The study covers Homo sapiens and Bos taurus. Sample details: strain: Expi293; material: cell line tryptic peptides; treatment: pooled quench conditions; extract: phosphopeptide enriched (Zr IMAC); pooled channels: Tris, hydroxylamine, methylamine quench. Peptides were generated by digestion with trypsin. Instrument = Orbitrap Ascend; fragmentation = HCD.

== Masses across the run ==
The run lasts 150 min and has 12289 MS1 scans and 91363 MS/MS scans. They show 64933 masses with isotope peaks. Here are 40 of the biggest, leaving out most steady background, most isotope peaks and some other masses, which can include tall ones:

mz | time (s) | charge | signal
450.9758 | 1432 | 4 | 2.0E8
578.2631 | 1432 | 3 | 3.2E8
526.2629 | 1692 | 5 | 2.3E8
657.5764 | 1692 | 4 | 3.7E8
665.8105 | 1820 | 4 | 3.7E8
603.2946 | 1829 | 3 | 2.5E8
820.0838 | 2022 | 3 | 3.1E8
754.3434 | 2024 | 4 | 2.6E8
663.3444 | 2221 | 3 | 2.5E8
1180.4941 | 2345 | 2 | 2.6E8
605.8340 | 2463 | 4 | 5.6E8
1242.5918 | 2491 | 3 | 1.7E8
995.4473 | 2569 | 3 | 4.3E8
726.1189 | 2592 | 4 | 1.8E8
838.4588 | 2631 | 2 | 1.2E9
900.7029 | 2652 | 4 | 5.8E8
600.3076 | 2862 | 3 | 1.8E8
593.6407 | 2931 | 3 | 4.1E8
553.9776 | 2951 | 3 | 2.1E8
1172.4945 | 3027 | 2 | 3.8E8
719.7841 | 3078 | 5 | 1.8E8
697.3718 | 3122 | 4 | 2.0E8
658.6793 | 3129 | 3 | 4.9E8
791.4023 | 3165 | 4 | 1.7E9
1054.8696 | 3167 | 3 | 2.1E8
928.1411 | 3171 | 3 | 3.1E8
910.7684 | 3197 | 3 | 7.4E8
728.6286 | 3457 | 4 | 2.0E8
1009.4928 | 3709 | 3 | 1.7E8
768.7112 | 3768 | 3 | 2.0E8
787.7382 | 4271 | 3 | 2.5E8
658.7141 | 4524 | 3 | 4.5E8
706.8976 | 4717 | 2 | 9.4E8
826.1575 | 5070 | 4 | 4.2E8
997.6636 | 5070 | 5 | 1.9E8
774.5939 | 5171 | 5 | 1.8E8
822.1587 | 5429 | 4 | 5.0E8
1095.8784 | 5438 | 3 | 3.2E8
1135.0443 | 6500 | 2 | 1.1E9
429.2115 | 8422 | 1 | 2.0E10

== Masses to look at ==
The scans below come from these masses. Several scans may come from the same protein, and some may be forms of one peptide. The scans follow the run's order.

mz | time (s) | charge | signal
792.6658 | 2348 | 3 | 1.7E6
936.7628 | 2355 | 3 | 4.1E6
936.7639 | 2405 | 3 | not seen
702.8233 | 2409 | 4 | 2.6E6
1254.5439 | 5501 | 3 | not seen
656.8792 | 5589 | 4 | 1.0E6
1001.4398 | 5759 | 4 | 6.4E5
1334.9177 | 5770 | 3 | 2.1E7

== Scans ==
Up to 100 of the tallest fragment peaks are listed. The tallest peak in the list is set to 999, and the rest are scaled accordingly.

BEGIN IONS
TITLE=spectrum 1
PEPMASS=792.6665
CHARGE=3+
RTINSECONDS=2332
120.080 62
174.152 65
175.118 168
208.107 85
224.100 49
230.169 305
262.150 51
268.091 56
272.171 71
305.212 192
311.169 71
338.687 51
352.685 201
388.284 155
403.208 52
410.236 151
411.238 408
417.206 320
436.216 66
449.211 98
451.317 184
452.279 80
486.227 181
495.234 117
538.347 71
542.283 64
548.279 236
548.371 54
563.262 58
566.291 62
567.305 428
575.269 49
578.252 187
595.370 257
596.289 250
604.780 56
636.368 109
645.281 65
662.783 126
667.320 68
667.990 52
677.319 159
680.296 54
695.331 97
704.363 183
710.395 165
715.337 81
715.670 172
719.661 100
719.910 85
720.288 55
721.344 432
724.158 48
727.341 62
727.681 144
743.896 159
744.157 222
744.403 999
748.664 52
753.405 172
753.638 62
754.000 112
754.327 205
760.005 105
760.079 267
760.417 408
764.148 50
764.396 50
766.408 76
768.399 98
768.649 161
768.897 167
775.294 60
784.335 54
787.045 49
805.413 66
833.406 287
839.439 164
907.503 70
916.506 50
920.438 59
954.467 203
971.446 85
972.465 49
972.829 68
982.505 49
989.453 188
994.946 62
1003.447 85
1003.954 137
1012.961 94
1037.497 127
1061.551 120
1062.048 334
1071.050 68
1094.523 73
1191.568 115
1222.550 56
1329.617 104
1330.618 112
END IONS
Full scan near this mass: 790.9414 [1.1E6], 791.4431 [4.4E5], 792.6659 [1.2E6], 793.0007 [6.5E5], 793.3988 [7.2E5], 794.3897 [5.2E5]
Matched peaks: imm(F) (120.08), tag ion (305.21), b3++ (352.69), b4++ (417.21), b1+ (452.28), b6-H3PO4++ (495.23), b2+ (567.31), y3+ (595.37), y9-H3PO4++ (596.29), y9++ (645.28), b9-H3PO4++ (662.78), b3+ (704.36), y4+ (710.40), b10-H3PO4++ (720.29), prec-H3PO4+++ (760.01), a4+ (805.41), b4+ (833.41), y5+ (839.44), b5+ (920.44), y6+ (954.47), b6-H3PO4+ (989.45), y7-H3PO4+ (1037.50), y8-H3PO4+ (1094.52), y9-H3PO4+ (1191.57)
Candidate: [TMTpro]-FDHESS[Phospho]PGT[Phospho]DEDK[TMTpro]SG
Posterior probability: 0.95
Alternative assignments: nothing close
From: Peptidyl-prolyl cis-trans isomerase G (PPIG, Q13427)

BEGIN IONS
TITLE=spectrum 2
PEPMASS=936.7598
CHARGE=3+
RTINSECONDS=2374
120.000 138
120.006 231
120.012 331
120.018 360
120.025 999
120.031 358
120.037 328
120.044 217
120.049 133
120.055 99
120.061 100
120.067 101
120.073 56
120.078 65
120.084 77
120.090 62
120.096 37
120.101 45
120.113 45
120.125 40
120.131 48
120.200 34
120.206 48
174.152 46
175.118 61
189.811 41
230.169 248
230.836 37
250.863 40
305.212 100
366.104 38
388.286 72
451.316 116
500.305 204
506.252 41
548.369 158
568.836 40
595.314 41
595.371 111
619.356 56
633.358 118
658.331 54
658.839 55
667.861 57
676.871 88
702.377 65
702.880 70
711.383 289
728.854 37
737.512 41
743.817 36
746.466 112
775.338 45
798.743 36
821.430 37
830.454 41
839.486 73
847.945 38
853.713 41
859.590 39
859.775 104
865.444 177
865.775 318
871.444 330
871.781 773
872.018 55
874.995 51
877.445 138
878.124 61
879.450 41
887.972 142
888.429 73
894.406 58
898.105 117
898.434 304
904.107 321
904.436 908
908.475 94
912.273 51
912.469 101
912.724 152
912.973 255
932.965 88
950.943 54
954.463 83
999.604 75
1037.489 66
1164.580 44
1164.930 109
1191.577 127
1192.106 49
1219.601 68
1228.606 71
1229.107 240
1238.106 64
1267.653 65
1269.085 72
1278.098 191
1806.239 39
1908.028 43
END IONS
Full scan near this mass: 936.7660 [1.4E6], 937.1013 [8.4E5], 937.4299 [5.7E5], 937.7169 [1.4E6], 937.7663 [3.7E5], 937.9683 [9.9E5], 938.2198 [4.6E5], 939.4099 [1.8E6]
Against scan 1, this peptide measures about 432.28 Da heavier. Shared peaks include scan 1's y3+ and y6+. Shifted by that mass, divided by the ion's charge: scan 1's b2+ to 999.60 (b3+ here), b3++ to 568.84 (b4++ here), b4++ to 633.36 (b5++ here).
Matched peaks: imm(F) (120.08), tag ion (305.21), b3++ (500.31), b4++ (568.84), y3+ (595.37), b5++ (633.36), b6-H2O++ (667.86), b6++ (676.87), b7-H3PO4++ (711.38), b1+ (737.51), y5-H2O+ (821.43), prec-H3PO4+++ (904.11), prec-H3PO4+++ isotope (904.44), y6+ (954.46), b3+ (999.60), y7-H3PO4+ (1037.49), y9-H3PO4+ (1191.58)
Candidate: [TMTpro]-K[TMTpro]FDHESS[Phospho]PGT[Phospho]DEDK[TMTpro]SG
Posterior probability: 0.80
Alternative assignments: [TMTpro]-K[TMTpro]FDHES[Phospho]SPGT[Phospho]DEDK[TMTpro]SG (0.10)
From: Peptidyl-prolyl cis-trans isomerase G (PPIG, Q13427)

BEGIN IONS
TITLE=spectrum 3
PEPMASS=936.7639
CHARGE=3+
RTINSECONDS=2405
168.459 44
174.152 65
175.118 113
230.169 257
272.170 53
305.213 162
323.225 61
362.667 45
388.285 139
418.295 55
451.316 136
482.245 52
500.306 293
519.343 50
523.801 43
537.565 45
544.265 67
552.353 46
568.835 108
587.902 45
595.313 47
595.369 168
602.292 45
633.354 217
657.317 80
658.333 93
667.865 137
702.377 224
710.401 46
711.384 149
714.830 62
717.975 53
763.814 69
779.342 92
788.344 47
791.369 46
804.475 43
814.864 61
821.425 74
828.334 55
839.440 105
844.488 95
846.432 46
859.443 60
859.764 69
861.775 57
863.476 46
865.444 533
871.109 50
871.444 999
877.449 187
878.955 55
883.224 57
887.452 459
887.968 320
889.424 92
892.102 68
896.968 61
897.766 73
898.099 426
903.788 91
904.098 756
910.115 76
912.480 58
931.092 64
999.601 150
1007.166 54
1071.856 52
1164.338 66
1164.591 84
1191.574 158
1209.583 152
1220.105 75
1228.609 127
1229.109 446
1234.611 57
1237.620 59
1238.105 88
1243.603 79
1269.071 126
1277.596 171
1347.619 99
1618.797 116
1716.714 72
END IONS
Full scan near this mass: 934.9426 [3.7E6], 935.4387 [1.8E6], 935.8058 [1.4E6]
Against scan 1, this peptide measures about 432.29 Da heavier. Shared peaks include that scan's y3+, y4+ and y5+. Shifted by that mass, divided by the ion's charge: scan 1's b2+ to 999.60 (b3+ here), b3++ to 568.84 (b4++ here), b4++ to 633.35 (b5++ here).
Matched peaks: tag ion (305.21), b3++ (500.31), b4++ (568.84), y3+ (595.37), b5++ (633.35), b6-H3PO4++ (667.87), y4+ (710.40), y5-H2O+ (821.43), y5+ (839.44), prec-H3PO4+++ (904.10), prec-NH3+++ (931.09), b3+ (999.60), y9-H2O+ (1191.57), y9+ (1209.58)
Candidate: [TMTpro]-K[TMTpro]FDHES[Phospho]S[Phospho]PGTDEDK[TMTpro]SG
Posterior probability: 0.80
Alternative assignments: [TMTpro]-K[TMTpro]FDHES[Phospho]SPGT[Phospho]DEDK[TMTpro]SG (0.15)
From: Peptidyl-prolyl cis-trans isomerase G (PPIG, Q13427)

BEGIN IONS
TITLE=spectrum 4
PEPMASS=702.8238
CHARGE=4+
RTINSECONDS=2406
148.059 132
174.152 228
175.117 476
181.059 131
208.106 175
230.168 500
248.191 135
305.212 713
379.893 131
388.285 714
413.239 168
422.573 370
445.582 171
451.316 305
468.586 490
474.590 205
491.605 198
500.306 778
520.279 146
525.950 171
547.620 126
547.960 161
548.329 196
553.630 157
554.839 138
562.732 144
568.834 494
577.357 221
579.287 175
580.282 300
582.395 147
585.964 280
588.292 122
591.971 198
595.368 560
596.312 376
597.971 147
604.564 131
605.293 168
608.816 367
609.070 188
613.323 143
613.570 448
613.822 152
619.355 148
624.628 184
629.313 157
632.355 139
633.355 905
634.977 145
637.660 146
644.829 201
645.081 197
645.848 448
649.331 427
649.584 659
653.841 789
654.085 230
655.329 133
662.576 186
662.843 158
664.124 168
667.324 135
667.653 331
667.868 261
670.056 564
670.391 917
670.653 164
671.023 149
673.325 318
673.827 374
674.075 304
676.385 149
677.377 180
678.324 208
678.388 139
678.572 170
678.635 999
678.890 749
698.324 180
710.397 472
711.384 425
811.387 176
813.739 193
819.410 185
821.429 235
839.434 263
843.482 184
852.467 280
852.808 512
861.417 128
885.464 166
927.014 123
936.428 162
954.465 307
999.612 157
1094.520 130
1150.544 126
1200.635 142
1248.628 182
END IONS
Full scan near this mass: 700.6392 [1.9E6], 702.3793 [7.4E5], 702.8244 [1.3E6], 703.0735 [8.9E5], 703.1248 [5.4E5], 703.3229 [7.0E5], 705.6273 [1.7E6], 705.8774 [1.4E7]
Matched peaks: tag ion (305.21), b5+++ (422.57), b3++ (500.31), b4++ (568.83), y3-H2O+ (577.36), y3+ (595.37), b5++ (633.36), b6-H3PO4++ (667.87), internal EDK[TMTpro] (677.38), prec-H3PO4++++ (678.32), prec-H3PO4++++ isotope (678.57), prec-H2O++++ (698.32), y4+ (710.40), b7-H3PO4++ (711.38), y5-H2O+ (821.43), y5+ (839.43), b11-H3PO4++ (936.43), y6+ (954.47), b3+ (999.61), y8-H3PO4+ (1094.52)
Candidate: [TMTpro]-K[TMTpro]FDHES[Phospho]SPGT[Phospho]DEDK[TMTpro]SG
Posterior probability: 0.45
Alternative assignments: [TMTpro]-K[TMTpro]FDHESS[Phospho]PGT[Phospho]DEDK[TMTpro]SG (0.30); [TMTpro]-K[TMTpro]FDHES[Phospho]S[Phospho]PGTDEDK[TMTpro]SG (0.20)
From: Peptidyl-prolyl cis-trans isomerase G (PPIG, Q13427)

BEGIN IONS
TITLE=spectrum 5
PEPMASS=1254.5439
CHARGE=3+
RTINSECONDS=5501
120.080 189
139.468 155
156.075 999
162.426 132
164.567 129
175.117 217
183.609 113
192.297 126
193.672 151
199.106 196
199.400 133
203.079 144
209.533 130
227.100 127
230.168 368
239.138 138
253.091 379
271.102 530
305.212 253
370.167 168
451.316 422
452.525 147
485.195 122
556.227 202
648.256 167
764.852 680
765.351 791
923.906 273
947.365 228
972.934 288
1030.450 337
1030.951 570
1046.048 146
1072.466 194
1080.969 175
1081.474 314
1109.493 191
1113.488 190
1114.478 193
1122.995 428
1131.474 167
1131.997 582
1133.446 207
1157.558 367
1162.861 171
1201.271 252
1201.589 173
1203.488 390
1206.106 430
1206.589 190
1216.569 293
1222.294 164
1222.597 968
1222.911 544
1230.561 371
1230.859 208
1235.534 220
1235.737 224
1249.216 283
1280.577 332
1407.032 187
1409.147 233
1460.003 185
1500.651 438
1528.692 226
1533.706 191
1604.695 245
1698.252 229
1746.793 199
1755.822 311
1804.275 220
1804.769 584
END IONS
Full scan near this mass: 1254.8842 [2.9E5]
Matched peaks: imm(F) (120.08), y1+ (156.08), y2-H2O+ (253.09), y2+ (271.10), tag ion (305.21), y3+ (370.17), y4+ (485.20), y5+ (556.23), b10++ (764.85), b10++ isotope (765.35), y8+ (947.37), b14++ (972.93), b15++ (1030.45), b15++ isotope (1030.95), b16-NH3++ (1072.47), b16++ (1080.97), b16++ isotope (1081.47), b17-NH3++ (1123.00), y11+ (1203.49), b19++ (1230.56), y14+ (1500.65), b10+ (1528.69)
Candidate: [TMTpro]-TEDSIRDYEDGMEVDTTPTVAGQFEDADVDH
Posterior probability: 0.90
Alternative assignments: nothing close
From: Methylosome subunit pICln (CLNS1A, P54105)

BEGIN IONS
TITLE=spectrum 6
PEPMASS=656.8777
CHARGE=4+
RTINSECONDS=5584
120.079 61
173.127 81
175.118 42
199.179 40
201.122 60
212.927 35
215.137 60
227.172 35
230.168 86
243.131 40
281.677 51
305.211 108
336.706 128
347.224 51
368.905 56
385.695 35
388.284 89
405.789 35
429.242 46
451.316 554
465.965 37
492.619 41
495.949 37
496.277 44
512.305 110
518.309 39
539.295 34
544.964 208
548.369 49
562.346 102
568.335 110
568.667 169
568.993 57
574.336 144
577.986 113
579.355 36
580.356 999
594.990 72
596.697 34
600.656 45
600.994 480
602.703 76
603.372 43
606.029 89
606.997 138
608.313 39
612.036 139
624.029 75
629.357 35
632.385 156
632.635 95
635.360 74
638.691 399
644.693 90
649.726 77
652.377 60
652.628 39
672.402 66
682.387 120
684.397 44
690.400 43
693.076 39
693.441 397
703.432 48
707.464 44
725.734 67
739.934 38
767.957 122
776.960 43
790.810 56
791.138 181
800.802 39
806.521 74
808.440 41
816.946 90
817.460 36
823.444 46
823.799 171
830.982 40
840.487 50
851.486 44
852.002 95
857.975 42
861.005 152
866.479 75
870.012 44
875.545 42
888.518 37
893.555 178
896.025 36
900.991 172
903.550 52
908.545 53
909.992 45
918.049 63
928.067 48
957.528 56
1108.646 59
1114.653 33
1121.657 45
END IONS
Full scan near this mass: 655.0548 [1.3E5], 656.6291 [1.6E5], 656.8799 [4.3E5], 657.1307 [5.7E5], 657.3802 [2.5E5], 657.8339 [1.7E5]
Matched peaks: internal SL-CO (173.13), internal LL-CO (199.18), internal SL (201.12), internal LE-CO (215.14), internal LL (227.17), internal LE (243.13), y2-H2O++ (281.68), tag ion (305.21), b3-H3PO4++ (336.71), y3++ (347.22), b3++ (385.70), y1+ (451.32), b8+++ (544.96), y2-H2O+ (562.35), b9+++ (577.99), y2+ (580.36), b5-H3PO4++ (603.37), b10+++ (607.00), prec-H3PO4++++ (632.39), prec-H3PO4++++ isotope (632.64), b11+++ (644.69), prec-NH3++++ (652.63), b3-H3PO4+ (672.40), b12+++ (682.39), y3+ (693.44), b7-H3PO4++ (703.43), b8-H3PO4++ (767.96), y4+ (806.52), b8++ (816.95), b10-H3PO4++ (861.01), b9++ (866.48), y5-H2O+ (875.55), y5+ (893.56), b10-H2O++ (900.99), b10++ (909.99), y11++ (928.07), b11-H2O++ (957.53), y7+ (1121.66)
Candidate: [TMTpro]-RQT[Phospho]K[TMTpro]TSLEVSLLEK[TMTpro]
Posterior probability: 0.95
Alternative assignments: nothing close
From: Proteasome assembly chaperone 1 (PSMG1, O95456)

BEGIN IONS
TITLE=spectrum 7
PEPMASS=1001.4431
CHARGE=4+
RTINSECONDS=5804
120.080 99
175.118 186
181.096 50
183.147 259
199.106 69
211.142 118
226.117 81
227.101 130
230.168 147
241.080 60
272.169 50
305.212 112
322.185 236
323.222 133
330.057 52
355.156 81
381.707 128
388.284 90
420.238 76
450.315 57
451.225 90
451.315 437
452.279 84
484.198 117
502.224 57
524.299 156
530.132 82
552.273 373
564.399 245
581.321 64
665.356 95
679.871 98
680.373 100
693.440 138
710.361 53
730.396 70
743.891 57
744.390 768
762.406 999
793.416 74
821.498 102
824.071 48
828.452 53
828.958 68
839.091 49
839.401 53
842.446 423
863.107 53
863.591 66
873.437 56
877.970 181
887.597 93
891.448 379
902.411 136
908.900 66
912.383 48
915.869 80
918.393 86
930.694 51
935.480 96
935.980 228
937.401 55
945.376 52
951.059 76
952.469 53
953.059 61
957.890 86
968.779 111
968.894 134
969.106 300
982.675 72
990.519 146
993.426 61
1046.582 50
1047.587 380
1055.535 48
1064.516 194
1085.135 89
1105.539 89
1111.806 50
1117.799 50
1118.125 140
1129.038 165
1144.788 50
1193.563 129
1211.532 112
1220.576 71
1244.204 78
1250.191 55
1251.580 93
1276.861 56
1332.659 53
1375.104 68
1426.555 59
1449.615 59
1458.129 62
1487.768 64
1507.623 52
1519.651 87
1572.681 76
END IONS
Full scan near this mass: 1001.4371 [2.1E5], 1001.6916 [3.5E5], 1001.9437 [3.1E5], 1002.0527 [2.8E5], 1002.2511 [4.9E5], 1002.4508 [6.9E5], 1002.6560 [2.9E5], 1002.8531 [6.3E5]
Matched peaks: imm(F) (120.08), y1+ (175.12), internal PI-CO (183.15), internal EP-CO (199.11), internal PI (211.14), y3++ (226.12), internal EP (227.10), tag ion (305.21), y2+ (322.19), y6++ (381.71), y3+ (451.23), b1+ (452.28), y4+ (552.27), b2+ (581.32), y5+ (665.36), b6++ (679.87), b6++ isotope (680.37), b3+ (710.36), b7++ (744.39), y6+ (762.41), b4+ (839.40), b9++ (842.45), y7-H2O+ (873.44), b10++ (877.97), y7+ (891.45), b11++ (935.48), y8+ (990.52), b13++ (1064.52), y9+ (1105.54), b14++ (1129.04), b15++ (1193.56), y10+ (1220.58), b19++ (1449.62), b20-H3PO4++ (1458.13), b7+ (1487.77), y13-H3PO4+ (1519.65)
Candidate: [TMTpro]-FEEESK[TMTpro]EPVADEEEEDS[Phospho]DDDVEPITEFR
Posterior probability: 0.99
Alternative assignments: nothing close
From: Methylosome subunit pICln (CLNS1A, P54105)

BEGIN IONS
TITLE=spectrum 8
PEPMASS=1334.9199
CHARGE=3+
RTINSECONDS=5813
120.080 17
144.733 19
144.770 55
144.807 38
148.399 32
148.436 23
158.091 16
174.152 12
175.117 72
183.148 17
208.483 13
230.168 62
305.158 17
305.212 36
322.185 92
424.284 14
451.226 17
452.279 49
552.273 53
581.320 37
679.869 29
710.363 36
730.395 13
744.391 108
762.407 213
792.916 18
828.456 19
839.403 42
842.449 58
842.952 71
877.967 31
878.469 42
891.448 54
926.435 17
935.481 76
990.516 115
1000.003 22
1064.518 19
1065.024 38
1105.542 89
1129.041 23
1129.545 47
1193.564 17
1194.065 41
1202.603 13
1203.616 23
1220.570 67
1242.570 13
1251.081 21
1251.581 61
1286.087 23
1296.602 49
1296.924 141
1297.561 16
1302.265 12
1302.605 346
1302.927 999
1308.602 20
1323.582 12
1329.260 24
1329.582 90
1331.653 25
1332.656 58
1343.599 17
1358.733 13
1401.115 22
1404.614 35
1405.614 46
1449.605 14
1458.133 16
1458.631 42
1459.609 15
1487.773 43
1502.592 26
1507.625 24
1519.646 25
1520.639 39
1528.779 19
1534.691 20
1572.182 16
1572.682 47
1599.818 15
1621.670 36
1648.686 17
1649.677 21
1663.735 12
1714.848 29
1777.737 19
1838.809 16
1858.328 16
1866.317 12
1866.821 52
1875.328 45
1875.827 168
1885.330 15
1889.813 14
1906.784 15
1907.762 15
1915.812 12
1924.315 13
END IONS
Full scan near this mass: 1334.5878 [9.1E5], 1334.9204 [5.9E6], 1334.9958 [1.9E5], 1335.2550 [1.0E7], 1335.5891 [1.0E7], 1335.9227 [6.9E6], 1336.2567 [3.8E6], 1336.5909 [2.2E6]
Same neutral mass as scan 7, in a different charge state and at about the same time. Shared peaks include that scan's y2+, y3+, y4+, y6+, y7+, y8+, y9+ and y10+.
Matched peaks: imm(F) (120.08), y1-NH3+ (158.09), y1+ (175.12), y2-NH3+ (305.16), tag ion (305.21), y2+ (322.19), a1+ (424.28), y3+ (451.23), b1+ (452.28), y4+ (552.27), b2+ (581.32), b6++ (679.87), b3+ (710.36), b7++ (744.39), y6+ (762.41), b8++ (792.92), b4+ (839.40), b9++ (842.45), b9++ isotope (842.95), b10++ (877.97), b10++ isotope (878.47), y7+ (891.45), b5+ (926.44), b11++ (935.48), y8+ (990.52), b12++ (1000.00), b13++ (1064.52), b13++ isotope (1065.02), y9+ (1105.54), b14++ (1129.04), b14++ isotope (1129.55), b15++ (1193.56), b15++ isotope (1194.07), y10+ (1220.57), b16-NH3++ (1242.57), b16++ (1251.08), b16++ isotope (1251.58), prec-H3PO4+++ (1302.27), b6+ (1358.73), y12-H3PO4+ (1404.61), y12-H3PO4+ isotope (1405.61), b19++ (1449.61), b20-H3PO4++ (1458.13), b20-H3PO4++ isotope (1458.63), b7+ (1487.77), y12+ (1502.59), y13-H3PO4+ (1519.65), y13-H3PO4+ isotope (1520.64), b22-H3PO4++ (1572.18), b22-H3PO4++ isotope (1572.68), y14-H3PO4+ (1648.69), y14-H3PO4+ isotope (1649.68), y15-H3PO4+ (1777.74)
Candidate: [TMTpro]-FEEESK[TMTpro]EPVADEEEEDS[Phospho]DDDVEPITEFR
Posterior probability: 0.99
Alternative assignments: nothing close
From: Methylosome subunit pICln (CLNS1A, P54105)

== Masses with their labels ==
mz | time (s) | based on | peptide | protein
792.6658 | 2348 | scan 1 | [TMTpro]-FDHESS[Phospho]PGT[Phospho]DEDK[TMTpro]SG | PPIG
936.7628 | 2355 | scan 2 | [TMTpro]-K[TMTpro]FDHESS[Phospho]PGT[Phospho]DEDK[TMTpro]SG (site uncertain) | PPIG
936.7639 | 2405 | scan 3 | [TMTpro]-K[TMTpro]FDHES[Phospho]S[Phospho]PGTDEDK[TMTpro]SG (site uncertain) | PPIG
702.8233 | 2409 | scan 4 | [TMTpro]-K[TMTpro]FDHES[Phospho]SPGT[Phospho]DEDK[TMTpro]SG (site uncertain) | PPIG
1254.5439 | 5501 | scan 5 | [TMTpro]-TEDSIRDYEDGMEVDTTPTVAGQFEDADVDH | CLNS1A
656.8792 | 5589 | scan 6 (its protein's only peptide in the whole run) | [TMTpro]-RQT[Phospho]K[TMTpro]TSLEVSLLEK[TMTpro] | PSMG1 (rests on one peptide)
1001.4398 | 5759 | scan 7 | [TMTpro]-FEEESK[TMTpro]EPVADEEEEDS[Phospho]DDDVEPITEFR | CLNS1A
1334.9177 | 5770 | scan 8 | [TMTpro]-FEEESK[TMTpro]EPVADEEEEDS[Phospho]DDDVEPITEFR | CLNS1A

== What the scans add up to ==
- Scans 1, 2, 3 and 4: 2 peptides of Peptidyl-prolyl cis-trans isomerase G (PPIG, Q13427). These scans cover residues 739-754 of its 754 residues.
- Scans 5, 7 and 8: 2 peptides of Methylosome subunit pICln (CLNS1A, P54105). These scans cover residues 86-113 and 207-237 of its 237 residues.